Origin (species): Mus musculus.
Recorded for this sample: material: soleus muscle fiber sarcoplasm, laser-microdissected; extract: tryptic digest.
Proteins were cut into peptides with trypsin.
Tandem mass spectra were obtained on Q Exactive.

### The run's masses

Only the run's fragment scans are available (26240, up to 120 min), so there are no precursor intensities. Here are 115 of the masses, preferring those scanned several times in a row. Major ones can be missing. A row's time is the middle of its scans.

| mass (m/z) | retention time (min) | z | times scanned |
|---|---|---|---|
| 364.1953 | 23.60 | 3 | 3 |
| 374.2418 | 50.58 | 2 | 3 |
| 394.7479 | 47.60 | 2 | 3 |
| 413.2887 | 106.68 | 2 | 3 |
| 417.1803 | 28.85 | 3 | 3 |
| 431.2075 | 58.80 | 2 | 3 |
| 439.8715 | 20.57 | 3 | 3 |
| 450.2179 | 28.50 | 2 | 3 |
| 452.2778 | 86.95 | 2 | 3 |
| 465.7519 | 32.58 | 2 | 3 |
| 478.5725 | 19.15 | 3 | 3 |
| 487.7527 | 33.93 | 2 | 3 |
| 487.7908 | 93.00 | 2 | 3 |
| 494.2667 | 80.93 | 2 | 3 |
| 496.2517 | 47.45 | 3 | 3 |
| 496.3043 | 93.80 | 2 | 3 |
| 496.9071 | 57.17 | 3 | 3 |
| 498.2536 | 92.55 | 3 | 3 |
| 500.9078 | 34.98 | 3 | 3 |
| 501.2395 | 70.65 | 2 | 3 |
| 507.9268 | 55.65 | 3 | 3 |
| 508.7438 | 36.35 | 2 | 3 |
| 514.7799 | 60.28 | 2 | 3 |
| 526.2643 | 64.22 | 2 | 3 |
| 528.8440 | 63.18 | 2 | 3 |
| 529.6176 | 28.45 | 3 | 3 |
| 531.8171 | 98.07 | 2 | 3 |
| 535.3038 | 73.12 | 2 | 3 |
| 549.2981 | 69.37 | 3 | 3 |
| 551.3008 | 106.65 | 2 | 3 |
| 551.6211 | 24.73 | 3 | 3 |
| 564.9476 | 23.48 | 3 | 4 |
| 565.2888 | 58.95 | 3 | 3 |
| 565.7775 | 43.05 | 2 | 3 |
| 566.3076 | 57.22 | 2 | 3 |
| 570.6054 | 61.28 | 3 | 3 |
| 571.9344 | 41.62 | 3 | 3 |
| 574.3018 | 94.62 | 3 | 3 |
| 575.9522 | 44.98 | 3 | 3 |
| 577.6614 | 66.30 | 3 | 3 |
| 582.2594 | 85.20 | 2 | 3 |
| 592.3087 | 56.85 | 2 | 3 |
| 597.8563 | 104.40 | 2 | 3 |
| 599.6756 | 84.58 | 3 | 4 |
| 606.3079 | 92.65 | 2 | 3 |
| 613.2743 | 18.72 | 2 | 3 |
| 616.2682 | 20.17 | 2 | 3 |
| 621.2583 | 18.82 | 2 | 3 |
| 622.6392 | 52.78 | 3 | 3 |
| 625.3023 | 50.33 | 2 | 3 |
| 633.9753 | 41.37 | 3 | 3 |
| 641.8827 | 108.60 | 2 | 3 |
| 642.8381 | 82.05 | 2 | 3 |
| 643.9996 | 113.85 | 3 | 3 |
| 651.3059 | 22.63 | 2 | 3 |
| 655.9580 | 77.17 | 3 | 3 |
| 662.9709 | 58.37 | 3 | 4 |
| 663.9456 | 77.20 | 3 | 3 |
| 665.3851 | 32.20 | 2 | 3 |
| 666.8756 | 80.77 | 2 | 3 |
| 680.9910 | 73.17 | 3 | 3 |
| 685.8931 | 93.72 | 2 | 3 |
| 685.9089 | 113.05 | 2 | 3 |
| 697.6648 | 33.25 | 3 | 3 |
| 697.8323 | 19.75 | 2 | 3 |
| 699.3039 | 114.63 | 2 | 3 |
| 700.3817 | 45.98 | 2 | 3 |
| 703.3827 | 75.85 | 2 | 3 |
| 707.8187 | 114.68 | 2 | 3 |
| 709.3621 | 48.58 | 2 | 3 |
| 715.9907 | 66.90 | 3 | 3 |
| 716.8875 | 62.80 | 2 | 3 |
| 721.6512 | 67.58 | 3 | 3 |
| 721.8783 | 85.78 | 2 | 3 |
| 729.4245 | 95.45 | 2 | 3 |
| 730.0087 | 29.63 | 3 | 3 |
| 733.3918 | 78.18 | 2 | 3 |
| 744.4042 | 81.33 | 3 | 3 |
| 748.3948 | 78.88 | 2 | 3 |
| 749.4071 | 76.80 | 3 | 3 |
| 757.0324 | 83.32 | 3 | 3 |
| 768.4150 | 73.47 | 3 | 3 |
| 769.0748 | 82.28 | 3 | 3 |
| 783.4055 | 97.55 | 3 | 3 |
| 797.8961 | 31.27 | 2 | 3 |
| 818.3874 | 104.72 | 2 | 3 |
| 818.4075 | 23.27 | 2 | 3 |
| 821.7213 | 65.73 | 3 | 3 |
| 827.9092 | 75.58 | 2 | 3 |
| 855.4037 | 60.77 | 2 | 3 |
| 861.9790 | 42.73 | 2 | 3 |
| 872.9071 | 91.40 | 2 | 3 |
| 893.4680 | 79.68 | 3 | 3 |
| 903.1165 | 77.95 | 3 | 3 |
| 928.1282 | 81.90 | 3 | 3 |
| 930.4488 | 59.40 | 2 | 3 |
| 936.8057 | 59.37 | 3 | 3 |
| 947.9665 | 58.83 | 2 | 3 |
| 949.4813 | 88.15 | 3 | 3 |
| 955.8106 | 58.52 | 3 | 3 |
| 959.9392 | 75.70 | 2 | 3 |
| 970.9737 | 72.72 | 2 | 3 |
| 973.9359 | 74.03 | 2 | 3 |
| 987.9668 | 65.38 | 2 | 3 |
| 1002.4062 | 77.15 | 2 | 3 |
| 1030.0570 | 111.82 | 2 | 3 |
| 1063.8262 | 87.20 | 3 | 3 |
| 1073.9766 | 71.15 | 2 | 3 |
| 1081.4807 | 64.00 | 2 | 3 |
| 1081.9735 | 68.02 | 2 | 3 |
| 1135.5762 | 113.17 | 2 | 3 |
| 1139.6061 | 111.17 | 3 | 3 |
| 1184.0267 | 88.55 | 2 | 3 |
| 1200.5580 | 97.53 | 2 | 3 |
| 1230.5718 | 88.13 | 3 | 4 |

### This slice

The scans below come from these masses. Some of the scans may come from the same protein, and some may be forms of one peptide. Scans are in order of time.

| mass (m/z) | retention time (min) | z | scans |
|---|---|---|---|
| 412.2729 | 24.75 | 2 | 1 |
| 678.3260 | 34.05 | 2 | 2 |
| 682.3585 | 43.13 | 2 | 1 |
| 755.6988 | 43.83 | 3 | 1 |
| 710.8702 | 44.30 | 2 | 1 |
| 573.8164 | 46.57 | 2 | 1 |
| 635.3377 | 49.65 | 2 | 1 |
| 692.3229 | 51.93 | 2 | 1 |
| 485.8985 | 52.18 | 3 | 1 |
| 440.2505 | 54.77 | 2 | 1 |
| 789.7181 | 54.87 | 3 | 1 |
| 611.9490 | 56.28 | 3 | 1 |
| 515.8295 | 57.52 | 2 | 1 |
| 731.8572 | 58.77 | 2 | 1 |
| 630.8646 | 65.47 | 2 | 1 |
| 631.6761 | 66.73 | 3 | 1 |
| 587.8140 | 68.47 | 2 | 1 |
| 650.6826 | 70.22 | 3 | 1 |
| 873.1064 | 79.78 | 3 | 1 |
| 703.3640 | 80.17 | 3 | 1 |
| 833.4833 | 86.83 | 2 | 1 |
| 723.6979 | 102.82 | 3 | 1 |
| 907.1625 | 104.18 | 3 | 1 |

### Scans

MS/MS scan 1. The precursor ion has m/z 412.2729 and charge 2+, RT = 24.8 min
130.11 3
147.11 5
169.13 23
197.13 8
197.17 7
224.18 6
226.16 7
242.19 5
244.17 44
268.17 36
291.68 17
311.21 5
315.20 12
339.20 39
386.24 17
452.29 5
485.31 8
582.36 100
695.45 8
Putative peptide: KLPVAAPK (confidence 99%)
Source protein: Titin (Ttn, A2ASS6)
Ions assigned:
130.11 3 none
147.11 5 y1
169.13 23 PV-CO internal
197.13 8 PV internal
197.17 7 none
224.18 6 b2-H2O
226.16 7 y2-H2O
242.19 5 b2
244.17 44 y2
268.17 36 PVA internal
291.68 17 y6^2
311.21 5 none
315.20 12 y3
339.20 39 PVAA internal
386.24 17 y4
452.29 5 none
485.31 8 y5
582.36 100 y6
695.45 8 y7

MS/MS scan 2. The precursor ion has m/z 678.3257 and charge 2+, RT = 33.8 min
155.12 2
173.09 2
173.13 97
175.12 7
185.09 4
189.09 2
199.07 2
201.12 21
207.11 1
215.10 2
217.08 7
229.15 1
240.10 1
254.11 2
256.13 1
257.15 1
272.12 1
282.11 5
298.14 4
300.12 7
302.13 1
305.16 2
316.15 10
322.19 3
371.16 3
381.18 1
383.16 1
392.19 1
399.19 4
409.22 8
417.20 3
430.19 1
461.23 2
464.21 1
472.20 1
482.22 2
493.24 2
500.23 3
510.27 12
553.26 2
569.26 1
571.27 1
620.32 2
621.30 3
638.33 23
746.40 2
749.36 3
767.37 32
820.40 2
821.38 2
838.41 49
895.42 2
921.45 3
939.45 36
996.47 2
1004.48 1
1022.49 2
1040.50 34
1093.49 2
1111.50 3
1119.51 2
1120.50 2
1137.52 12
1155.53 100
Putative peptide: TVDTTAEQTSFR (confidence 99%)
Source protein: Titin (Ttn, A2ASS6)
Ions assigned:
155.12 2 none
173.09 2 TA internal
173.13 97 a2
175.12 7 y1
185.09 4 none
189.09 2 TS internal
199.07 2 DT-H2O internal
201.12 21 b2
207.11 1 none
215.10 2 VD internal
217.08 7 DT internal
229.15 1 none
240.10 1 none
254.11 2 none
256.13 1 none
257.15 1 none
272.12 1 none
282.11 5 none
298.14 4 b3-H2O
300.12 7 none
302.13 1 TAE internal
305.16 2 y2-NH3
316.15 10 b3
322.19 3 y2
371.16 3 none
381.18 1 none
383.16 1 none
392.19 1 y3-NH3
399.19 4 b4-H2O
409.22 8 y3
417.20 3 b4
430.19 1 TAEQ internal
461.23 2 y8-H2O^2
464.21 1 QTSF internal
472.20 1 none
482.22 2 none
493.24 2 y4-NH3
500.23 3 b5-H2O
510.27 12 y4
553.26 2 none
569.26 1 y10-H2O^2
571.27 1 b6-H2O
620.32 2 y5-H2O
621.30 3 y5-NH3
638.33 23 y5
746.40 2 none
749.36 3 y6-H2O
767.37 32 y6
820.40 2 y7-H2O
821.38 2 y7-NH3
838.41 49 y7
895.42 2 none
921.45 3 y8-H2O
939.45 36 y8
996.47 2 none
1004.48 1 none
1022.49 2 y9-H2O
1040.50 34 y9
1093.49 2 none
1111.50 3 none
1119.51 2 none
1120.50 2 none
1137.52 12 y10-H2O
1155.53 100 y10

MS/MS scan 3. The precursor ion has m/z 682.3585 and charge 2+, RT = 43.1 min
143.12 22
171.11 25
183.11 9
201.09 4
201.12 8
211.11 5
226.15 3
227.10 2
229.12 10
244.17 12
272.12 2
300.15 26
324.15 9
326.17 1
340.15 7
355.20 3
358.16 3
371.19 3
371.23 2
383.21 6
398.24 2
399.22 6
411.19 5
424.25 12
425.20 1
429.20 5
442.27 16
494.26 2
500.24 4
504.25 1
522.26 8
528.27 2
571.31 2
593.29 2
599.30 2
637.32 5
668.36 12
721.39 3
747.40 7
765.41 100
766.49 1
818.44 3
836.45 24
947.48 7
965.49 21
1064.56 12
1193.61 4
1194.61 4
Putative peptide: AVEVEAPPEPTPK (confidence 99%)
Source protein: Titin (Ttn, A2ASS6)
Ions assigned:
143.12 22 a2
171.11 25 b2
183.11 9 none
201.09 4 EA internal
201.12 8 VE-CO internal
211.11 5 VE-H2O internal
226.15 3 y2-H2O
227.10 2 PE internal
229.12 10 VE internal
244.17 12 y2
272.12 2 none
300.15 26 b3
324.15 9 PPE internal
326.17 1 y6-NH3^2
340.15 7 EVE-H2O internal
355.20 3 none
358.16 3 EVE internal
371.19 3 none
371.23 2 a4
383.21 6 y7^2
398.24 2 none
399.22 6 b4
411.19 5 none
424.25 12 y4-H2O
425.20 1 PEPT internal
429.20 5 EVEA internal
442.27 16 y4
494.26 2 none
500.24 4 none
504.25 1 none
522.26 8 PPEPT internal
528.27 2 b5
571.31 2 y5
593.29 2 none
599.30 2 b6
637.32 5 none
668.36 12 y6
721.39 3 none
747.40 7 y7-H2O
765.41 100 y7
766.49 1 none
818.44 3 y8-H2O
836.45 24 y8
947.48 7 y9-H2O
965.49 21 y9
1064.56 12 y10
1193.61 4 y11
1194.61 4 y11 13C

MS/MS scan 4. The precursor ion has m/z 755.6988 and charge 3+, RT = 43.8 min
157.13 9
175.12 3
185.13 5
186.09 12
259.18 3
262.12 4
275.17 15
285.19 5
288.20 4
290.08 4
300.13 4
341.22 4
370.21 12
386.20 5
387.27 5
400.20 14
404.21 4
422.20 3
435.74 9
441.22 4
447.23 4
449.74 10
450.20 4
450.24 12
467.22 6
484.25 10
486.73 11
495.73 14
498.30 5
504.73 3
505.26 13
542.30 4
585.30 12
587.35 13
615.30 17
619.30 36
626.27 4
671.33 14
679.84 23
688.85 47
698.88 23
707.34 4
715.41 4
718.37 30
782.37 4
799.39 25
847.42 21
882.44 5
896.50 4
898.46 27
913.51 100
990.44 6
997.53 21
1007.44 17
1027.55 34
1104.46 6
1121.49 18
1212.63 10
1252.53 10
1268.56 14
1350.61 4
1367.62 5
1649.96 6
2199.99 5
Putative peptide: [Carbamidomethyl]-VKEQQEVVFNC[Carbamidomethyl]EVNTEGAK (confidence 60%); or VK[Carbamidomethyl]EQQEVVFNC[Carbamidomethyl]EVNTEGAK (confidence 10%)
Source protein: Titin (Ttn, A2ASS6), if the peptide is right
Ions assigned (first sequence):
157.13 9 none
175.12 3 none
185.13 5 none
186.09 12 none
259.18 3 none
262.12 4 none
275.17 15 y3
285.19 5 b2
288.20 4 none
290.08 4 none
300.13 4 none
341.22 4 none
370.21 12 none
386.20 5 y4-H2O
387.27 5 none
400.20 14 b6^2
404.21 4 y4
422.20 3 none
435.74 9 none
441.22 4 b7-NH3^2
447.23 4 none
449.74 10 b7^2
450.20 4 none
450.24 12 none
467.22 6 none
484.25 10 none
486.73 11 none
495.73 14 none
498.30 5 none
504.73 3 none
505.26 13 y5
542.30 4 b4
585.30 12 none
587.35 13 none
615.30 17 none
619.30 36 y6
626.27 4 y11-NH3^2
671.33 14 none
679.84 23 none
688.85 47 none
698.88 23 none
707.34 4 none
715.41 4 none
718.37 30 y7
782.37 4 b6-NH3
799.39 25 b6
847.42 21 y8
882.44 5 none
896.50 4 none
898.46 27 b7
913.51 100 none
990.44 6 none
997.53 21 b8
1007.44 17 y9
1027.55 34 none
1104.46 6 y10-NH3
1121.49 18 y10
1212.63 10 none
1252.53 10 none
1268.56 14 y11
1350.61 4 y12-NH3
1367.62 5 y12
1649.96 6 none
2199.99 5 none

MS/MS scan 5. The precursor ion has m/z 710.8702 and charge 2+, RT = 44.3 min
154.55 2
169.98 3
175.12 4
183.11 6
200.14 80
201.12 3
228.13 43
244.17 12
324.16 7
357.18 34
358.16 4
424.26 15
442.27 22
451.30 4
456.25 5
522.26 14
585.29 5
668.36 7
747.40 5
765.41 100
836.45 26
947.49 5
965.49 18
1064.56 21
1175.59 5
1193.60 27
Against scan 3, this peptide measures about 57.02 Da heavier. Shared peaks include that scan's y2, y4, y6, y7, y8, y9, y10 and y11. Moved by the same mass: that scan's b2 to 228.13, b3 to 357.18, b4 to 456.25, b5 to 585.29.
Putative peptide: [Carbamidomethyl]-AVEVEAPPEPTPK (confidence 70%)
Source protein: Titin (Ttn, A2ASS6), if the peptide is right
Ions assigned:
154.55 2 none
169.98 3 none
175.12 4 none
183.11 6 none
200.14 80 a2
201.12 3 none
228.13 43 b2
244.17 12 y2
324.16 7 PPE internal
357.18 34 b3
358.16 4 EVE internal
424.26 15 y4-H2O
442.27 22 y4
451.30 4 none
456.25 5 b4
522.26 14 PPEPT internal
585.29 5 b5
668.36 7 y6
747.40 5 y7-H2O
765.41 100 y7
836.45 26 y8
947.49 5 y9-H2O
965.49 18 y9
1064.56 21 y10
1175.59 5 y11-H2O
1193.60 27 y11

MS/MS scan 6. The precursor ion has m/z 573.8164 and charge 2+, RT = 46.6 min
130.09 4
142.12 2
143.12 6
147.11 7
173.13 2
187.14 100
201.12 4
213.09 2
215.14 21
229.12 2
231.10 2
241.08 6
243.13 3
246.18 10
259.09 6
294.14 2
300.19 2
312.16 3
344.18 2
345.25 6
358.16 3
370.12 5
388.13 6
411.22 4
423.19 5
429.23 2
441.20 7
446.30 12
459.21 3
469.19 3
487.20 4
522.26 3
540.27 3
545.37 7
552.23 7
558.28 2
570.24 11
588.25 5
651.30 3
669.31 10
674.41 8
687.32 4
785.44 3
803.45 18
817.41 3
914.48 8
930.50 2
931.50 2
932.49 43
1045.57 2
Putative peptide: TLEEEVTVVK (confidence 99%)
Source protein: Titin (Ttn, A2ASS6)
Ions assigned:
130.09 4 y1-NH3
142.12 2 none
143.12 6 none
147.11 7 y1
173.13 2 VT-CO internal
187.14 100 a2
201.12 4 VT internal
213.09 2 none
215.14 21 b2
229.12 2 EV internal
231.10 2 EE-CO internal
241.08 6 EE-H2O internal
243.13 3 LE internal
246.18 10 y2
259.09 6 EE internal
294.14 2 none
300.19 2 VTV internal
312.16 3 none
344.18 2 b3
345.25 6 y3
358.16 3 EEV internal
370.12 5 EEE-H2O internal
388.13 6 EEE internal
411.22 4 none
423.19 5 none
429.23 2 EVTV internal
441.20 7 none
446.30 12 y4
459.21 3 EEVT internal
469.19 3 none
487.20 4 EEEV internal
522.26 3 none
540.27 3 none
545.37 7 y5
552.23 7 none
558.28 2 none
570.24 11 none
588.25 5 none
651.30 3 none
669.31 10 none
674.41 8 y6
687.32 4 none
785.44 3 y7-H2O
803.45 18 y7
817.41 3 none
914.48 8 y8-H2O
930.50 2 none
931.50 2 none
932.49 43 y8
1045.57 2 y9

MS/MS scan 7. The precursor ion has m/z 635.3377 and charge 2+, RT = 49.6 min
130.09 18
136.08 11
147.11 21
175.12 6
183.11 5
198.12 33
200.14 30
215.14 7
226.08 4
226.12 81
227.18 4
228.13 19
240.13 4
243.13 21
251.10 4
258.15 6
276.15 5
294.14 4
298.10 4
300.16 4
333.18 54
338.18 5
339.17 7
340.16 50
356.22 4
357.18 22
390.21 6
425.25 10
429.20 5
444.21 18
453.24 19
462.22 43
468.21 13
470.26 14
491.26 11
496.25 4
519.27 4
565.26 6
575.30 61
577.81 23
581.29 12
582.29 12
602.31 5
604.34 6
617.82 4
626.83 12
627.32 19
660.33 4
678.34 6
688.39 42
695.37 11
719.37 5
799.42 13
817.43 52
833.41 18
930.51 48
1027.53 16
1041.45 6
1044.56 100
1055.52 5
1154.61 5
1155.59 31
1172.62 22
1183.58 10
Putative peptide: PQNLEILEGEK (confidence 99%)
Source protein: Titin (Ttn, A2ASS6)
Ions assigned:
130.09 18 y1-NH3
136.08 11 none
147.11 21 y1
175.12 6 none
183.11 5 none
198.12 33 a2
200.14 30 NL-CO internal
215.14 7 LE-CO internal
226.08 4 none
226.12 81 b2
227.18 4 IL internal
228.13 19 NL internal
240.13 4 none
243.13 21 LE internal
251.10 4 none
258.15 6 y2-H2O
276.15 5 y2
294.14 4 none
298.10 4 none
300.16 4 LEG internal
333.18 54 y3
338.18 5 none
339.17 7 NLE-H2O internal
340.16 50 b3
356.22 4 LEI internal
357.18 22 NLE internal
390.21 6 none
425.25 10 a4
429.20 5 LEGE internal
444.21 18 y4-H2O
453.24 19 b4
462.22 43 y4
468.21 13 none
470.26 14 NLEI internal
491.26 11 none
496.25 4 none
519.27 4 none
565.26 6 b5-NH3
575.30 61 y5
577.81 23 y10-H2O^2
581.29 12 none
582.29 12 b5
602.31 5 none
604.34 6 none
617.82 4 none
626.83 12 precursor-NH3^2
627.32 19 none
660.33 4 none
678.34 6 b6-NH3
688.39 42 y6
695.37 11 b6
719.37 5 none
799.42 13 y7-H2O
817.43 52 y7
833.41 18 none
930.51 48 y8
1027.53 16 y9-NH3
1041.45 6 none
1044.56 100 y9
1055.52 5 none
1154.61 5 y10-H2O
1155.59 31 y10-NH3
1172.62 22 y10
1183.58 10 none

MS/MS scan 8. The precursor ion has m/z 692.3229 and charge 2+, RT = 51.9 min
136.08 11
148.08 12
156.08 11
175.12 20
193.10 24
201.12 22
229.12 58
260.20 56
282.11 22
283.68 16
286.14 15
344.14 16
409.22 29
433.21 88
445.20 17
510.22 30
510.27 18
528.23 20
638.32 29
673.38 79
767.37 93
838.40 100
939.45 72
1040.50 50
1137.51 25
Against scan 2, the neutral mass is about 27.99 Da heavier. Recurring here: that scan's y1, y3, y4, y5, y6, y7, y8 and y9. Moved by the same mass: scan 2's b2 to 229.12, b3 to 344.14, b4 to 445.20.
Putative peptide: [Formyl]-TVDTTAEQTSFR (confidence 80%); or T[Formyl]VDTTAEQTSFR (confidence 5%)
Source protein: Titin (Ttn, A2ASS6)
Ions assigned (first sequence):
136.08 11 none
148.08 12 none
156.08 11 none
175.12 20 y1
193.10 24 none
201.12 22 a2
229.12 58 b2
260.20 56 none
282.11 22 none
283.68 16 none
286.14 15 none
344.14 16 b3
409.22 29 y3
433.21 88 none
445.20 17 b4
510.22 30 none
510.27 18 y4
528.23 20 b5-H2O
638.32 29 y5
673.38 79 none
767.37 93 y6
838.40 100 y7
939.45 72 y8
1040.50 50 y9
1137.51 25 y10-H2O

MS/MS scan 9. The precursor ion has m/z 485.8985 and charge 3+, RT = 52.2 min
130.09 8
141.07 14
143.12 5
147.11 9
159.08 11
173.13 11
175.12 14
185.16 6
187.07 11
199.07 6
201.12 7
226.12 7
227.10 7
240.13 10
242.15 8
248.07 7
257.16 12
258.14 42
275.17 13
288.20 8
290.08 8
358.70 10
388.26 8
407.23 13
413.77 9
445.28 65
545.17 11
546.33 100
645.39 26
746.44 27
Putative peptide: ADSC[Carbamidomethyl]EFTVTGLQK (confidence 99%)
Source protein: Titin (Ttn, A2ASS6)
Ions assigned:
130.09 8 y1-NH3
141.07 14 none
143.12 5 none
147.11 9 y1
159.08 11 a2
173.13 11 TV-CO internal
175.12 14 none
185.16 6 none
187.07 11 b2
199.07 6 none
201.12 7 TV internal
226.12 7 none
227.10 7 none
240.13 10 none
242.15 8 LQ internal
248.07 7 SC[Carbamidomethyl] internal
257.16 12 y2-H2O
258.14 42 y2-NH3
275.17 13 y2
288.20 8 none
290.08 8 C[Carbamidomethyl]E internal
358.70 10 none
388.26 8 y3
407.23 13 none
413.77 9 none
445.28 65 y4
545.17 11 b5-H2O
546.33 100 y5
645.39 26 y6
746.44 27 y7

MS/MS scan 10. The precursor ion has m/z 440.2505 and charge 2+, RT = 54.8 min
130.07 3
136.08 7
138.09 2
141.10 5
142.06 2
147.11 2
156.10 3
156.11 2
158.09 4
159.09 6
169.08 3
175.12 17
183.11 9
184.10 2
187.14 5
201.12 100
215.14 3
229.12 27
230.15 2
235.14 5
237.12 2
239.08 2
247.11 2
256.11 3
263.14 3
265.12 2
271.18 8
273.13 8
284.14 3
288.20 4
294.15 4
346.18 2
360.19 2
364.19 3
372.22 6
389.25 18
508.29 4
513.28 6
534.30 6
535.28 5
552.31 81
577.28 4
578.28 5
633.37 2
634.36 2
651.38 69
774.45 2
Putative peptide: DLVYTLR (confidence 98%)
Source protein: Titin (Ttn, A2ASS6)
Ions assigned:
130.07 3 none
136.08 7 imm Y
138.09 2 none
141.10 5 none
142.06 2 none
147.11 2 none
156.10 3 none
156.11 2 none
158.09 4 y1-NH3
159.09 6 none
169.08 3 none
175.12 17 y1
183.11 9 none
184.10 2 none
187.14 5 TL-CO internal
201.12 100 a2
215.14 3 TL internal
229.12 27 b2
230.15 2 none
235.14 5 VY-CO internal
237.12 2 YT-CO internal
239.08 2 none
247.11 2 YT-H2O internal
256.11 3 none
263.14 3 VY internal
265.12 2 YT internal
271.18 8 y2-NH3
273.13 8 none
284.14 3 none
288.20 4 y2
294.15 4 none
346.18 2 VYT-H2O internal
360.19 2 none
364.19 3 VYT internal
372.22 6 y3-NH3
389.25 18 y3
508.29 4 none
513.28 6 none
534.30 6 y4-H2O
535.28 5 y4-NH3
552.31 81 y4
577.28 4 none
578.28 5 none
633.37 2 y5-H2O
634.36 2 y5-NH3
651.38 69 y5
774.45 2 none

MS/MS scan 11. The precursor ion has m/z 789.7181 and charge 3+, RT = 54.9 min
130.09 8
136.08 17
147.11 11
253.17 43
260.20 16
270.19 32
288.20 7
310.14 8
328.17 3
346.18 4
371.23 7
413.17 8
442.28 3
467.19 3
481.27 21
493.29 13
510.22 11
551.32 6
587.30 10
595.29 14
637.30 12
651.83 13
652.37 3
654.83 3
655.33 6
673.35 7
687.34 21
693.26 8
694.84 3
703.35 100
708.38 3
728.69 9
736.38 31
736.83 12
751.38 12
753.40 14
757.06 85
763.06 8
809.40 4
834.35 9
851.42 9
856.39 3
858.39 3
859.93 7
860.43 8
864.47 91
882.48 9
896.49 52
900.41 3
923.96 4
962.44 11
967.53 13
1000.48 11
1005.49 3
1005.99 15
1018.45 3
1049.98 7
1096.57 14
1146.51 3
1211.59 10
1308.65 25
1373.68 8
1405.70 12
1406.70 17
Putative peptide: LRPGS[Phospho]GGEKPPDEAPFTYQLK (confidence 95%)
Source protein: Titin (Ttn, A2ASS6)
Ions assigned:
130.09 8 y1-NH3
136.08 17 imm Y
147.11 11 y1
253.17 43 b2-NH3
260.20 16 y2
270.19 32 b2
288.20 7 none
310.14 8 PPD internal
328.17 3 PFT-H2O internal
346.18 4 PFT internal
371.23 7 y3-NH3
413.17 8 PDEA internal
442.28 3 none
467.19 3 none
481.27 21 b10-H3PO4^2
493.29 13 b5-H3PO4
510.22 11 PPDEA internal
551.32 6 y4
587.30 10 b12-H3PO4^2
595.29 14 none
637.30 12 PFTYQ internal
651.83 13 b13-H3PO4^2
652.37 3 y5
654.83 3 y11^2
655.33 6 none
673.35 7 none
687.34 21 b14-H3PO4^2
693.26 8 none
694.84 3 y12-NH3^2
703.35 100 y12^2
708.38 3 none
728.69 9 none
736.38 31 b8-H3PO4
736.83 12 none
751.38 12 none
753.40 14 none
757.06 85 precursor-H3PO4^3
763.06 8 none
809.40 4 b16-H3PO4^2
834.35 9 b8
851.42 9 y15-H2O^2
856.39 3 none
858.39 3 b16^2
859.93 7 b17-H3PO4^2
860.43 8 y15^2
864.47 91 b9-H3PO4
882.48 9 none
896.49 52 y7
900.41 3 none
923.96 4 none
962.44 11 b9
967.53 13 y8
1000.48 11 y19-H3PO4^2
1005.49 3 b19-H3PO4^2
1005.99 15 none
1018.45 3 none
1049.98 7 none
1096.57 14 y9
1146.51 3 none
1211.59 10 y10
1308.65 25 y11
1373.68 8 b14-H3PO4
1405.70 12 y12
1406.70 17 y12 13C

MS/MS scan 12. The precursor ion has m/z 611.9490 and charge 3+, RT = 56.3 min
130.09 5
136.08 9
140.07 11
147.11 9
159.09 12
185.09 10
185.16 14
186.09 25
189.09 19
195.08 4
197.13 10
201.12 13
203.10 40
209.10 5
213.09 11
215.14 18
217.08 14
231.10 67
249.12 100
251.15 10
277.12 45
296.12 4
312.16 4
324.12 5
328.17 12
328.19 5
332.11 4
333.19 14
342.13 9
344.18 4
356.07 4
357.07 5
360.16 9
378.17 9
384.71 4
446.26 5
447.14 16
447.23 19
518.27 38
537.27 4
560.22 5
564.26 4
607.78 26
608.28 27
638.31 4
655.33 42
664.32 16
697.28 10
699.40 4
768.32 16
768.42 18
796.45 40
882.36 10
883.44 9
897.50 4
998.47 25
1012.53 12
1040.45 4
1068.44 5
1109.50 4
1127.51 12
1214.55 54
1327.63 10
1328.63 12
Putative peptide: FETEISEDDIHANWK (confidence 99%)
Source protein: Titin (Ttn, A2ASS6)
Ions assigned:
130.09 5 y1-NH3
136.08 9 none
140.07 11 none
147.11 9 y1
159.09 12 imm W
185.09 10 none
185.16 14 none
186.09 25 none
189.09 19 SE-CO internal
195.08 4 none
197.13 10 none
201.12 13 IS internal
203.10 40 ET-CO internal
209.10 5 HA internal
213.09 11 ET-H2O internal
215.14 18 none
217.08 14 SE internal
231.10 67 ET internal
249.12 100 a2
251.15 10 IH internal
277.12 45 b2
296.12 4 none
312.16 4 none
324.12 5 none
328.17 12 y5^2
328.19 5 none
332.11 4 SED internal
333.19 14 y2
342.13 9 none
344.18 4 TEI internal
356.07 4 none
357.07 5 none
360.16 9 b3-H2O
378.17 9 b3
384.71 4 y6^2
446.26 5 none
447.14 16 SEDD internal
447.23 19 y3
518.27 38 y4
537.27 4 none
560.22 5 none
564.26 4 y9^2
607.78 26 y10^2
608.28 27 y10^2 13C
638.31 4 y5-NH3
655.33 42 y5
664.32 16 y11^2
697.28 10 none
699.40 4 none
768.32 16 none
768.42 18 y6
796.45 40 none
882.36 10 none
883.44 9 y7
897.50 4 none
998.47 25 y8
1012.53 12 none
1040.45 4 none
1068.44 5 none
1109.50 4 y9-H2O
1127.51 12 y9
1214.55 54 y10
1327.63 10 y11
1328.63 12 y11 13C
Further peaks fit a co-eluting peptide: VLDTPGPVADLK, charge 2, m/z 612.85; its peaks: b3 at 328.19 | y4 at 446.26 | y7 at 699.40 | y8 at 796.45 | y9 at 897.50 | y10 at 1012.53

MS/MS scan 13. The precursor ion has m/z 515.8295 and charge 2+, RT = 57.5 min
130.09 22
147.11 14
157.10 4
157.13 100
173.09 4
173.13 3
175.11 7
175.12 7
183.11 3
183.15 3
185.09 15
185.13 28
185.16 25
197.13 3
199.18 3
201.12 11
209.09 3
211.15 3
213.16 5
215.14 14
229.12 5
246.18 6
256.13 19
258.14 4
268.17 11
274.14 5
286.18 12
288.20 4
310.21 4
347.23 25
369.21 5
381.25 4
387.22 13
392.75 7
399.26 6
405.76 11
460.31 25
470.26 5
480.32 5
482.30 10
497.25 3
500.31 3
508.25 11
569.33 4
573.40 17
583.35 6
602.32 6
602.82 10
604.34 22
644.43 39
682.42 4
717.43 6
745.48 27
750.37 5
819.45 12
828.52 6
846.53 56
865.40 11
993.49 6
Putative peptide: AITTAILTVK (confidence 99%)
Source protein: Titin (Ttn, A2ASS6)
Ions assigned:
130.09 22 y1-NH3
147.11 14 y1
157.10 4 none
157.13 100 a2
173.09 4 TA internal
173.13 3 TV-CO internal
175.11 7 none
175.12 7 none
183.11 3 TV-H2O internal
183.15 3 none
185.09 15 none
185.13 28 b2
185.16 25 none
197.13 3 IT-H2O internal
199.18 3 none
201.12 11 TV internal
209.09 3 none
211.15 3 none
213.16 5 none
215.14 14 IT internal
229.12 5 none
246.18 6 y2
256.13 19 TTA-H2O internal
258.14 4 none
268.17 11 b3-H2O
274.14 5 TTA internal
286.18 12 b3
288.20 4 none
310.21 4 none
347.23 25 y3
369.21 5 b4-H2O
381.25 4 none
387.22 13 b4
392.75 7 none
399.26 6 TAIL internal
405.76 11 none
460.31 25 y4
470.26 5 none
480.32 5 none
482.30 10 none
497.25 3 none
500.31 3 none
508.25 11 none
569.33 4 none
573.40 17 y5
583.35 6 none
602.32 6 none
602.82 10 none
604.34 22 none
644.43 39 y6
682.42 4 none
717.43 6 none
745.48 27 y7
750.37 5 none
819.45 12 none
828.52 6 y8-H2O
846.53 56 y8
865.40 11 none
993.49 6 none

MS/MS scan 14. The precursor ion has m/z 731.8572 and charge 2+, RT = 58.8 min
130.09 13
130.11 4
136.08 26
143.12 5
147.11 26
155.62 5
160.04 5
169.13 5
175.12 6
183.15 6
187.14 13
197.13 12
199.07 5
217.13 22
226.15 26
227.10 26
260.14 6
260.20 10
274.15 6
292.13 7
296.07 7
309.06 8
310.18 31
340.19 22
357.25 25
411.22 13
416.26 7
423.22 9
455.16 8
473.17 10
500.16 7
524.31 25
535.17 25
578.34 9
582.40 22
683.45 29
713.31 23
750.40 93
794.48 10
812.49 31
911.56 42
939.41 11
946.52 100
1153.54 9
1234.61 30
Putative peptide: C[Carbamidomethyl]N[Ammonia-loss]MKPVPELTYK (confidence 70%)
Source protein: Titin (Ttn, A2ASS6), if the peptide is right
Ions assigned:
130.09 13 y1-NH3
130.11 4 none
136.08 26 imm Y
143.12 5 none
147.11 26 y1
155.62 5 none
160.04 5 none
169.13 5 PV-CO internal
175.12 6 none
183.15 6 none
187.14 13 none
197.13 12 PV internal
199.07 5 none
217.13 22 none
226.15 26 KP internal
227.10 26 PE internal
260.14 6 MK internal
260.20 10 none
274.15 6 none
292.13 7 none
296.07 7 none
309.06 8 none
310.18 31 y2
340.19 22 PEL internal
357.25 25 none
411.22 13 y3
416.26 7 none
423.22 9 PVPE internal
455.16 8 none
473.17 10 none
500.16 7 b4-NH3
524.31 25 y4
535.17 25 none
578.34 9 none
582.40 22 none
683.45 29 none
713.31 23 b6
750.40 93 y6
794.48 10 none
812.49 31 none
911.56 42 none
939.41 11 b8
946.52 100 y8
1153.54 9 b10
1234.61 30 none

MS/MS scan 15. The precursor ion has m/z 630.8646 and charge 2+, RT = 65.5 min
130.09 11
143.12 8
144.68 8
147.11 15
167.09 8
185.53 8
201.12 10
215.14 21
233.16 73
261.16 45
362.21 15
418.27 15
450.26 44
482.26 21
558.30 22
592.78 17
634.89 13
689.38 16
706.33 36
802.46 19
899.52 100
Putative peptide: FLTPLK[Formyl]DVTAK (confidence 90%)
Source protein: Titin (Ttn, A2ASS6)
Ions assigned:
130.09 11 y1-NH3
143.12 8 none
144.68 8 none
147.11 15 y1
167.09 8 none
185.53 8 none
201.12 10 y2-NH3
215.14 21 LT internal
233.16 73 a2
261.16 45 b2
362.21 15 b3
418.27 15 y4
450.26 44 y8^2
482.26 21 PLK[Formyl]D internal
558.30 22 none
592.78 17 none
634.89 13 none
689.38 16 y6
706.33 36 none
802.46 19 y7
899.52 100 y8

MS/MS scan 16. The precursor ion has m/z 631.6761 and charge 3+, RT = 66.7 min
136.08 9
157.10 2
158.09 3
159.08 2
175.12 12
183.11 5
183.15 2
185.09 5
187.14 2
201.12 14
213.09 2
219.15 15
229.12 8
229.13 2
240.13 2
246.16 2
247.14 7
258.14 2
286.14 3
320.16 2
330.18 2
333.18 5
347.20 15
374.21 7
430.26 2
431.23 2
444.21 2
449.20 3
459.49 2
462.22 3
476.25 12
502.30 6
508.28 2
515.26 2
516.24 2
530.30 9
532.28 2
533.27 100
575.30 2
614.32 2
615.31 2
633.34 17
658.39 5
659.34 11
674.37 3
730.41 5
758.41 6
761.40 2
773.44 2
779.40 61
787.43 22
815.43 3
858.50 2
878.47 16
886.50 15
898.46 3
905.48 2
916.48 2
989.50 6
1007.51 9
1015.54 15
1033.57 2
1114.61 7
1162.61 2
Putative peptide: VEKPLYGVEVFVGETAR (confidence 99%)
Source protein: Titin (Ttn, A2ASS6)
Ions assigned:
136.08 9 imm Y
157.10 2 GV internal
158.09 3 y1-NH3
159.08 2 none
175.12 12 y1
183.11 5 none
183.15 2 none
185.09 5 none
187.14 2 none
201.12 14 a2
213.09 2 none
219.15 15 VF-CO internal
229.12 8 b2
229.13 2 y2-NH3
240.13 2 EK-H2O internal
246.16 2 y2
247.14 7 VF internal
258.14 2 EK internal
286.14 3 GVE internal
320.16 2 YGV internal
330.18 2 y3-NH3
333.18 5 none
347.20 15 y3
374.21 7 PLY internal
430.26 2 none
431.23 2 y8-NH3^2
444.21 2 none
449.20 3 YGVE internal
459.49 2 none
462.22 3 none
476.25 12 y4
502.30 6 KPLY internal
508.28 2 b9^2
515.26 2 y5-H2O
516.24 2 y5-NH3
530.30 9 PLYGV internal
532.28 2 none
533.27 100 y5
575.30 2 none
614.32 2 y6-H2O
615.31 2 y6-NH3
633.34 17 none
658.39 5 none
659.34 11 PLYGVE internal
674.37 3 none
730.41 5 b6
758.41 6 none
761.40 2 y7-H2O
773.44 2 none
779.40 61 y7
787.43 22 b7
815.43 3 b15-H2O^2
858.50 2 none
878.47 16 y8
886.50 15 b8
898.46 3 none
905.48 2 none
916.48 2 none
989.50 6 y9-H2O
1007.51 9 y9
1015.54 15 b9
1033.57 2 none
1114.61 7 b10
1162.61 2 none

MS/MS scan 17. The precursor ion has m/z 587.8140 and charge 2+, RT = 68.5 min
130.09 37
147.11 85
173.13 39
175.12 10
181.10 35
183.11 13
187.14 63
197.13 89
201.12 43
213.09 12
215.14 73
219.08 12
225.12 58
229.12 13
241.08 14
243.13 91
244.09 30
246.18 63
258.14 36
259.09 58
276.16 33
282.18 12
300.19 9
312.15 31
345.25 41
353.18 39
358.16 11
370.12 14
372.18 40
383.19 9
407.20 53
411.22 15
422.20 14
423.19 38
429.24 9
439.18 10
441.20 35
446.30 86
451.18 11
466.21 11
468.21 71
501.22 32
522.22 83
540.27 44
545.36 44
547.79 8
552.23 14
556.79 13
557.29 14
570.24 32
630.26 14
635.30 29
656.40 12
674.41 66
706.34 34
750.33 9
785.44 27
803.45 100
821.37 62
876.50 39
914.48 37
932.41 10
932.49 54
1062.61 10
Relative to scan 6, this peptide measures about 28.00 Da heavier. Recurring here: that scan's y1, y2, y3, y4, y5, y6, y7 and y8. Moved by the same mass: that scan's b2 to 243.13, b3 to 372.18.
Putative peptide: [Formyl]-TLEEEVTVVK (confidence 90%)
Source protein: Titin (Ttn, A2ASS6)
Ions assigned:
130.09 37 y1-NH3
147.11 85 y1
173.13 39 VT-CO internal
175.12 10 none
181.10 35 none
183.11 13 VT-H2O internal
187.14 63 none
197.13 89 none
201.12 43 VT internal
213.09 12 none
215.14 73 a2
219.08 12 none
225.12 58 b2-H2O
229.12 13 EV internal
241.08 14 EE-H2O internal
243.13 91 b2
244.09 30 none
246.18 63 y2
258.14 36 none
259.09 58 EE internal
276.16 33 none
282.18 12 VTV-H2O internal
300.19 9 VTV internal
312.15 31 none
345.25 41 y3
353.18 39 none
358.16 11 EEV internal
370.12 14 none
372.18 40 b3
383.19 9 none
407.20 53 none
411.22 15 none
422.20 14 none
423.19 38 none
429.24 9 EVTV internal
439.18 10 none
441.20 35 none
446.30 86 y4
451.18 11 none
466.21 11 none
468.21 71 none
501.22 32 b4
522.22 83 none
540.27 44 none
545.36 44 y5
547.79 8 none
552.23 14 none
556.79 13 none
557.29 14 none
570.24 32 none
630.26 14 b5
635.30 29 none
656.40 12 y6-H2O
674.41 66 y6
706.34 34 none
750.33 9 none
785.44 27 y7-H2O
803.45 100 y7
821.37 62 none
876.50 39 none
914.48 37 y8-H2O
932.41 10 none
932.49 54 y8
1062.61 10 none

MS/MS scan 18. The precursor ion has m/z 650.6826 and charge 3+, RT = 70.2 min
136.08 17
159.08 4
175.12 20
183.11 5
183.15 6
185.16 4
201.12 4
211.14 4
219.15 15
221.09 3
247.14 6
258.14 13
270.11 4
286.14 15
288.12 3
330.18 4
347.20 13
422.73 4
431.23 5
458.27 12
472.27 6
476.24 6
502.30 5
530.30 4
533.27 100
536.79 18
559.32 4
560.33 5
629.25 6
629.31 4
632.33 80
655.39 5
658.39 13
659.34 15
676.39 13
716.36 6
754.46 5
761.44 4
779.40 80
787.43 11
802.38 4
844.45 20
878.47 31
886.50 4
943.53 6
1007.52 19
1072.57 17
Relative to scan 16, this peptide measures about 57.02 Da heavier. Shared peaks include scan 16's y1, y3, y4, y5, y7, y8 and y9. Moved by the same mass: scan 16's b2 to 286.14, b6 to 787.43, b7 to 844.45, b8 to 943.53, b9 to 1072.57.
Putative peptide: [Carbamidomethyl]-VEKPLYGVEVFVGETAR (confidence 60%); or VE[Carbamidomethyl]KPLYGVEVFVGETAR (confidence 10%)
Source protein: Titin (Ttn, A2ASS6), if the peptide is right
Ions assigned (first sequence):
136.08 17 imm Y
159.08 4 none
175.12 20 y1
183.11 5 none
183.15 6 PL-CO internal
185.16 4 none
201.12 4 none
211.14 4 PL internal
219.15 15 none
221.09 3 YG internal
247.14 6 b4-H2O^2
258.14 13 a2
270.11 4 GET-H2O internal
286.14 15 b2
288.12 3 GET internal
330.18 4 y3-NH3
347.20 13 y3
422.73 4 b7^2
431.23 5 y8-NH3^2
458.27 12 none
472.27 6 b8^2
476.24 6 y4
502.30 5 KPLY internal
530.30 4 PLYGV internal
533.27 100 y5
536.79 18 b9^2
559.32 4 none
560.33 5 none
629.25 6 none
629.31 4 none
632.33 80 y6
655.39 5 none
658.39 13 none
659.34 15 PLYGVE internal
676.39 13 none
716.36 6 none
754.46 5 none
761.44 4 none
779.40 80 y7
787.43 11 b6
802.38 4 none
844.45 20 b7
878.47 31 y8
886.50 4 none
943.53 6 b8
1007.52 19 y9
1072.57 17 b9

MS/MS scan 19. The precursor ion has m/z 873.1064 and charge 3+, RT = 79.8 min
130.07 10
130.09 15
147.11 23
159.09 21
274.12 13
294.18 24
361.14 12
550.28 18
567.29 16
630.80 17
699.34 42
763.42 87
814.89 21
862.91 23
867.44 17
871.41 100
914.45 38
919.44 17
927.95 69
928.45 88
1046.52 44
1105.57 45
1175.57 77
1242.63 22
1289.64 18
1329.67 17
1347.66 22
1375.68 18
Putative peptide: ERENAVFTVELSHDNIPVSWFK (confidence 99%)
Source protein: Titin (Ttn, A2ASS6)
Ions assigned:
130.07 10 none
130.09 15 y1-NH3
147.11 23 y1
159.09 21 imm W
274.12 13 SW internal
294.18 24 y2
361.14 12 none
550.28 18 none
567.29 16 y4
630.80 17 none
699.34 42 b6
763.42 87 y6
814.89 21 none
862.91 23 none
867.44 17 precursor-NH3^3
871.41 100 b15^2
914.45 38 none
919.44 17 b16-NH3^2
927.95 69 b16^2
928.45 88 b16^2 13C
1046.52 44 b9
1105.57 45 y9
1175.57 77 b10
1242.63 22 y10
1289.64 18 none
1329.67 17 none
1347.66 22 none
1375.68 18 b12

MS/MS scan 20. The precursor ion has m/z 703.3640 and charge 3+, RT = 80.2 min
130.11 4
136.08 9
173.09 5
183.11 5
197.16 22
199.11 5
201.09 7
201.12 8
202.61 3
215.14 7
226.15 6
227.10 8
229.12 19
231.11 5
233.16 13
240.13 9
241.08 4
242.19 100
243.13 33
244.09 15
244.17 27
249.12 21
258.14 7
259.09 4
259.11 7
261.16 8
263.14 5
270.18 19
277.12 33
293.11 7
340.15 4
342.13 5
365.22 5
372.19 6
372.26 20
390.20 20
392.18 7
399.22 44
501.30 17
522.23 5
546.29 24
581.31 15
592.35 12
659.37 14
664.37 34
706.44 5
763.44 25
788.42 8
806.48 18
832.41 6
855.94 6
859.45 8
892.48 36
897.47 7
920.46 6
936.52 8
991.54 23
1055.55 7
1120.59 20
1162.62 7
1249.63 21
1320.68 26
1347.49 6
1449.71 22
Putative peptide: [Carbamidomethyl]-VIEFLEAEEVEVYEKPK (confidence 75%)
Source protein: Titin (Ttn, A2ASS6), if the peptide is right
Ions assigned:
130.11 4 none
136.08 9 imm Y
173.09 5 EA-CO internal
183.11 5 none
197.16 22 none
199.11 5 none
201.09 7 EA internal
201.12 8 EV-CO internal
202.61 3 none
215.14 7 IE-CO internal
226.15 6 y2-H2O
227.10 8 none
229.12 19 EV internal
231.11 5 none
233.16 13 FL-CO internal
240.13 9 EK-H2O internal
241.08 4 EE-H2O internal
242.19 100 a2
243.13 33 IE internal
244.09 15 none
244.17 27 y2
249.12 21 EF-CO internal
258.14 7 EK internal
259.09 4 EE internal
259.11 7 EF-H2O internal
261.16 8 FL internal
263.14 5 VY internal
270.18 19 b2
277.12 33 EF internal
293.11 7 YE internal
340.15 4 none
342.13 5 none
365.22 5 none
372.19 6 IEF-H2O internal
372.26 20 y3
390.20 20 IEF internal
392.18 7 EVY internal
399.22 44 b3
501.30 17 y4
522.23 5 none
546.29 24 b4
581.31 15 none
592.35 12 none
659.37 14 b5
664.37 34 y5
706.44 5 none
763.44 25 y6
788.42 8 b6
806.48 18 none
832.41 6 none
855.94 6 none
859.45 8 b7
892.48 36 y7
897.47 7 none
920.46 6 none
936.52 8 none
991.54 23 y8
1055.55 7 none
1120.59 20 y9
1162.62 7 none
1249.63 21 y10
1320.68 26 none
1347.49 6 none
1449.71 22 y12

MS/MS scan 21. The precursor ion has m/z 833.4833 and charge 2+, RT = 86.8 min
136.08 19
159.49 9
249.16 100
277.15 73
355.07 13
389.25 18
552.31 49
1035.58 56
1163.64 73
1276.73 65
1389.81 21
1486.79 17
Putative peptide: YIILQK[Formyl]DLVYTLR (confidence 90%)
Source protein: Titin (Ttn, A2ASS6)
Ions assigned:
136.08 19 imm Y
159.49 9 none
249.16 100 a2
277.15 73 b2
355.07 13 none
389.25 18 y3
552.31 49 y4
1035.58 56 y8
1163.64 73 y9
1276.73 65 y10
1389.81 21 y11
1486.79 17 none

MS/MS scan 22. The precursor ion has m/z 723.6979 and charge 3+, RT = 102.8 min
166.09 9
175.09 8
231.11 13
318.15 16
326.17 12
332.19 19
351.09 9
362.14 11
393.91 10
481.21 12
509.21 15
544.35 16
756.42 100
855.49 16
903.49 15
Putative peptide: VM[Oxidation]DFVTDLEFTVPDLVQGK (confidence 90%)
Source protein: Titin (Ttn, A2ASS6)
Ions assigned:
166.09 9 none
175.09 8 none
231.11 13 none
318.15 16 none
326.17 12 PDL internal
332.19 19 y3
351.09 9 none
362.14 11 b3
393.91 10 none
481.21 12 a4
509.21 15 b4
544.35 16 y5
756.42 100 y7
855.49 16 y8
903.49 15 none

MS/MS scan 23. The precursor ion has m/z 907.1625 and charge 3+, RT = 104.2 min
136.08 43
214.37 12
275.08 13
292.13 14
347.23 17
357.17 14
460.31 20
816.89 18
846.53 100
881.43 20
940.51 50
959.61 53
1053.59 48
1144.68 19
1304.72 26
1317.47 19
Relative to scan 13, the neutral mass is about 1688.82 Da heavier. The peaks in common include scan 13's y3, y4 and y8.
Putative peptide: VKLDQAGEVLYQAC[Carbamidomethyl]NAITTAILTVK (confidence 90%)
Source protein: Titin (Ttn, A2ASS6)
Ions assigned:
136.08 43 imm Y
214.37 12 none
275.08 13 C[Carbamidomethyl]N internal
292.13 14 YQ internal
347.23 17 y3
357.17 14 LDQ internal
460.31 20 y4
816.89 18 none
846.53 100 y8
881.43 20 none
940.51 50 b9
959.61 53 y9
1053.59 48 b10
1144.68 19 y11
1304.72 26 y12
1317.47 19 none

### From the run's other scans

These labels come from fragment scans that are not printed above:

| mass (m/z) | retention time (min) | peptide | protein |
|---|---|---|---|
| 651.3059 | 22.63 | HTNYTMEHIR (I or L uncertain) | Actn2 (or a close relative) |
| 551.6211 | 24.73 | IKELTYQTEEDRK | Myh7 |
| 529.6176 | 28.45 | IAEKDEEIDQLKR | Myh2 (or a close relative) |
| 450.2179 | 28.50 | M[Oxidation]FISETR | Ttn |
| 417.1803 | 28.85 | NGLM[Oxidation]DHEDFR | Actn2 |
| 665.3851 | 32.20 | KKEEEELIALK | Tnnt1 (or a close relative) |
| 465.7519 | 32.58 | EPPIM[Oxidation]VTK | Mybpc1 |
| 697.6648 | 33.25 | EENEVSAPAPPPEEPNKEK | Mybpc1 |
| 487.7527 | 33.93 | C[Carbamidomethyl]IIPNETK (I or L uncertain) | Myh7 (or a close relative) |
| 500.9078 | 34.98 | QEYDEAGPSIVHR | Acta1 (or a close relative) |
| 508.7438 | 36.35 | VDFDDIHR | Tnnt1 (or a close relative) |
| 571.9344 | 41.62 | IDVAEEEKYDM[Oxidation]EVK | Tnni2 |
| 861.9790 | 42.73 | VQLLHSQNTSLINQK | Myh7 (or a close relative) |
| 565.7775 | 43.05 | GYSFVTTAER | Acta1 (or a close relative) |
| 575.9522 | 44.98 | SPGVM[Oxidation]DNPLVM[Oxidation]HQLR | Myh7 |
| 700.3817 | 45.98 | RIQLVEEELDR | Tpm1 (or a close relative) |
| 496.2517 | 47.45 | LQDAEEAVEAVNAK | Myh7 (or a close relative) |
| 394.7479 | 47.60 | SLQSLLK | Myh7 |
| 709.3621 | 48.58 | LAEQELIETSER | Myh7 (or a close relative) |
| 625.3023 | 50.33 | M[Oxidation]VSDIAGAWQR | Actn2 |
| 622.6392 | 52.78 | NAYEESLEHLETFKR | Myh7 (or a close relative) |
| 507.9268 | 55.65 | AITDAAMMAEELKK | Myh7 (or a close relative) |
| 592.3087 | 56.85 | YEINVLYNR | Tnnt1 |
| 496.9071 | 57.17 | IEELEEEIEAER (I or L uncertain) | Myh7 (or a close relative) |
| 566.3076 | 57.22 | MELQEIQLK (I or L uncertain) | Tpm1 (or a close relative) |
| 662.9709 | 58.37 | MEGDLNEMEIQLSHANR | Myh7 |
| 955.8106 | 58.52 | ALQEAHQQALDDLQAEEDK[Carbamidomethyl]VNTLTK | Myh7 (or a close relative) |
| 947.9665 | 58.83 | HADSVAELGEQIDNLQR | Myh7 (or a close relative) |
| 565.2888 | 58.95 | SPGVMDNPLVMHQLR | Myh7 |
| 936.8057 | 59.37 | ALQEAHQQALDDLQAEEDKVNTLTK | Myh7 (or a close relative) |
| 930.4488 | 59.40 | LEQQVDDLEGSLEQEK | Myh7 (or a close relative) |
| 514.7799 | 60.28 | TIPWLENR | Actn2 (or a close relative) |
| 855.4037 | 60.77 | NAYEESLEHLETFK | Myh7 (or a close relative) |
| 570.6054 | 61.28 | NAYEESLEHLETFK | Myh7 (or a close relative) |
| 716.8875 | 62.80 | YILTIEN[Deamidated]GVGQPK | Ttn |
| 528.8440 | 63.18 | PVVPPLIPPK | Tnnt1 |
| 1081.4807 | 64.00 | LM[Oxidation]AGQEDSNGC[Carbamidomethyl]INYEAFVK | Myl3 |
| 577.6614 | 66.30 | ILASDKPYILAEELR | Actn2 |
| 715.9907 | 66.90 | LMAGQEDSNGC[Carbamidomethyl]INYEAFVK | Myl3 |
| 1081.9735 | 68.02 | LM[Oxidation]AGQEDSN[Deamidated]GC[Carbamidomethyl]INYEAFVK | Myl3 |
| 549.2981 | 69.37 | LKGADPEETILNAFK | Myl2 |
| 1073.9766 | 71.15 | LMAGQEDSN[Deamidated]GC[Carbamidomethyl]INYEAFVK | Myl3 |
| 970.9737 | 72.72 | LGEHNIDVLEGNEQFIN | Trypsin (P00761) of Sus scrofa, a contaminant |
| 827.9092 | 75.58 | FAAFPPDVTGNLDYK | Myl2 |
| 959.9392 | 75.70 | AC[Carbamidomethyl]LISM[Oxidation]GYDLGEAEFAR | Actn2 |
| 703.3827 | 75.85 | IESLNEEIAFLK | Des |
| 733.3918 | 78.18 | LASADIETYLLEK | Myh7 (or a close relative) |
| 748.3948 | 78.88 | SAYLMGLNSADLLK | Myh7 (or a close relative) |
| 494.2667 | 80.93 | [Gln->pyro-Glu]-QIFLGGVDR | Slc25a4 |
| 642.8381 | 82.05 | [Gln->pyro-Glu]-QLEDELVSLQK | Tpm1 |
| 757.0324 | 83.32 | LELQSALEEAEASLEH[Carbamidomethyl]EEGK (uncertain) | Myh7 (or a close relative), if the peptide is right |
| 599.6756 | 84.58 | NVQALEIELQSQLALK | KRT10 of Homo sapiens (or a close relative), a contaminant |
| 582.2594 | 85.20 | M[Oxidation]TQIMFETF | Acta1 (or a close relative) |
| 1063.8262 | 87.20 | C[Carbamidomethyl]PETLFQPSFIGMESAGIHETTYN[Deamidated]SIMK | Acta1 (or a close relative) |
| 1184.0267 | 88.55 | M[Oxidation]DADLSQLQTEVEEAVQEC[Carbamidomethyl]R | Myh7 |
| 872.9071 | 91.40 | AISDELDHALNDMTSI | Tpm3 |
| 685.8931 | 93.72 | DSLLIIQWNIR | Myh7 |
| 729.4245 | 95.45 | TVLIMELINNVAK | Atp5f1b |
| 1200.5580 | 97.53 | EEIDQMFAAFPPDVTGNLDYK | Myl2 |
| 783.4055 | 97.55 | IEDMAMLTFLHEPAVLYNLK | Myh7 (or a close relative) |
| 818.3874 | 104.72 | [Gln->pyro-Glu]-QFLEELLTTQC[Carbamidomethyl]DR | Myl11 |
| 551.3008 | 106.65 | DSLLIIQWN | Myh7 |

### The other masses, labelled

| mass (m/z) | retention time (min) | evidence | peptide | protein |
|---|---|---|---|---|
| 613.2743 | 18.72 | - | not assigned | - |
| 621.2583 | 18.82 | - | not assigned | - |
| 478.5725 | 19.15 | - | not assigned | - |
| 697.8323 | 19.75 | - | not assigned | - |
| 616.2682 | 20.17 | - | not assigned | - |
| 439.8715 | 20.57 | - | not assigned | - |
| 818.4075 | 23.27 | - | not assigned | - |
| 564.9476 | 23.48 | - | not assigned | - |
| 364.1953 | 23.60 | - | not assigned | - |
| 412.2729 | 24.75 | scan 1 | KLPVAAPK | Ttn |
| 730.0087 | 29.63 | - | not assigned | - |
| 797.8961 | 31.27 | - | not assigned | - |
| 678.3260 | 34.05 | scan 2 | TVDTTAEQTSFR | Ttn |
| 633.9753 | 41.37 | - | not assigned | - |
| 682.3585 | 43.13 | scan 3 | AVEVEAPPEPTPK | Ttn |
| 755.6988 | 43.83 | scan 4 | [Carbamidomethyl]-VKEQQEVVFNC[Carbamidomethyl]EVNTEGAK (uncertain) | Ttn, if the peptide is right |
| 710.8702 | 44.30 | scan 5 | [Carbamidomethyl]-AVEVEAPPEPTPK (uncertain) | Ttn, if the peptide is right |
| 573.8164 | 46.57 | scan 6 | TLEEEVTVVK | Ttn |
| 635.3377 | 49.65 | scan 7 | PQNLEILEGEK | Ttn |
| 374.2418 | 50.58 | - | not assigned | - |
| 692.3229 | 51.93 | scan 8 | [Formyl]-TVDTTAEQTSFR (site uncertain) | Ttn |
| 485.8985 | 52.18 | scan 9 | ADSC[Carbamidomethyl]EFTVTGLQK | Ttn |
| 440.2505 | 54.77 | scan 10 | DLVYTLR | Ttn |
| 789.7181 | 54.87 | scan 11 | LRPGS[Phospho]GGEKPPDEAPFTYQLK | Ttn |
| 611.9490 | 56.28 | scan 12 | FETEISEDDIHANWK | Ttn |
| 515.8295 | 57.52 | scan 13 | AITTAILTVK | Ttn |
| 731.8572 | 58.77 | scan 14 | C[Carbamidomethyl]N[Ammonia-loss]MKPVPELTYK (uncertain) | Ttn, if the peptide is right |
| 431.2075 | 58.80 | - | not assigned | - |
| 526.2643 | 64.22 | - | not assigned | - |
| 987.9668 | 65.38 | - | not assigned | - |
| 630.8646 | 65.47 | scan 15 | FLTPLK[Formyl]DVTAK | Ttn |
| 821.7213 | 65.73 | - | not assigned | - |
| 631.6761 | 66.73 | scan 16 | VEKPLYGVEVFVGETAR | Ttn |
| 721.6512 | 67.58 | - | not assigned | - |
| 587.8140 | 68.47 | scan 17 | [Formyl]-TLEEEVTVVK | Ttn |
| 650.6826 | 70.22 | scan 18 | [Carbamidomethyl]-VEKPLYGVEVFVGETAR (uncertain) | Ttn, if the peptide is right |
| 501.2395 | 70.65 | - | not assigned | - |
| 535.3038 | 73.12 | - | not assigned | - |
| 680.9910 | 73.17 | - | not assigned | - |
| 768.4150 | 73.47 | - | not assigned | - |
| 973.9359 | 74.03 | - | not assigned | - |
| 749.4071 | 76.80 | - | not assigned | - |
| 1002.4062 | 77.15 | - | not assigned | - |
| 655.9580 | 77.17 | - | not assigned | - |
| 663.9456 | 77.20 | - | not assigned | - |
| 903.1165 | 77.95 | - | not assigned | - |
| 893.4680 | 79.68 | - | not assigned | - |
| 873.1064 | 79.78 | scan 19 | ERENAVFTVELSHDNIPVSWFK | Ttn |
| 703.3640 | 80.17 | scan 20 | [Carbamidomethyl]-VIEFLEAEEVEVYEKPK (uncertain) | Ttn, if the peptide is right |
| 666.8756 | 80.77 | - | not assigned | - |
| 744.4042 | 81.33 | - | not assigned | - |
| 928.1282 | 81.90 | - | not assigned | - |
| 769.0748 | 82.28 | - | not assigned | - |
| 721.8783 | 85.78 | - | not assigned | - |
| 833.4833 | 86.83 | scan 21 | YIILQK[Formyl]DLVYTLR | Ttn |
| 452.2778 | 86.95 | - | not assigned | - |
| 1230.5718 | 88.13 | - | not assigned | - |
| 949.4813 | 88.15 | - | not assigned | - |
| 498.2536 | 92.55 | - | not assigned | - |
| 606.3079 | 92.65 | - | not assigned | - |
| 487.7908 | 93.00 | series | probably a PEG-type polymer or detergent, in a series 44.026 Da apart in neutral mass | - |
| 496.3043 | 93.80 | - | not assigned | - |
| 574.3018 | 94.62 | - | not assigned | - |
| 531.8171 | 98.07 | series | probably a PEG-type polymer or detergent, in a series 44.026 Da apart in neutral mass | - |
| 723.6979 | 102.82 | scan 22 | VM[Oxidation]DFVTDLEFTVPDLVQGK | Ttn |
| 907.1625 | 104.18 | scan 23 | VKLDQAGEVLYQAC[Carbamidomethyl]NAITTAILTVK | Ttn |
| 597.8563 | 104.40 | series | probably a PEG-type polymer or detergent, in a series 44.026 Da apart in neutral mass | - |
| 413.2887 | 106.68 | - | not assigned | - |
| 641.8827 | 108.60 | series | probably a PEG-type polymer or detergent, in a series 44.026 Da apart in neutral mass | - |
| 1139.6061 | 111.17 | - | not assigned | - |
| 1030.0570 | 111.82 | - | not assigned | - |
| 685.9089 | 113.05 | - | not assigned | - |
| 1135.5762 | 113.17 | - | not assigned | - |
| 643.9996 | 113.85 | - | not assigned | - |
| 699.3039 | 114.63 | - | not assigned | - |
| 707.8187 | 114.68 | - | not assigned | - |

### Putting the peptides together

- Scans 1, 2, 3, 6, 7, 8, 9, 10, 11, 12, 13, 15, 16, 17, 19, 21, 22 and 23: 16 peptides of Titin (Ttn, A2ASS6). These scans cover residues 11827-11834, 12775-12787, 12880-12900, 13006-13015, 13247-13271, 13542-13558, 13720-13752, 13915-13929, 14347-14357, 14474-14486, 14833-14844, 14932-14944 and 15326-15344 of its 35213 residues. Scans 4, 5, 14, 18 and 20 may belong here too.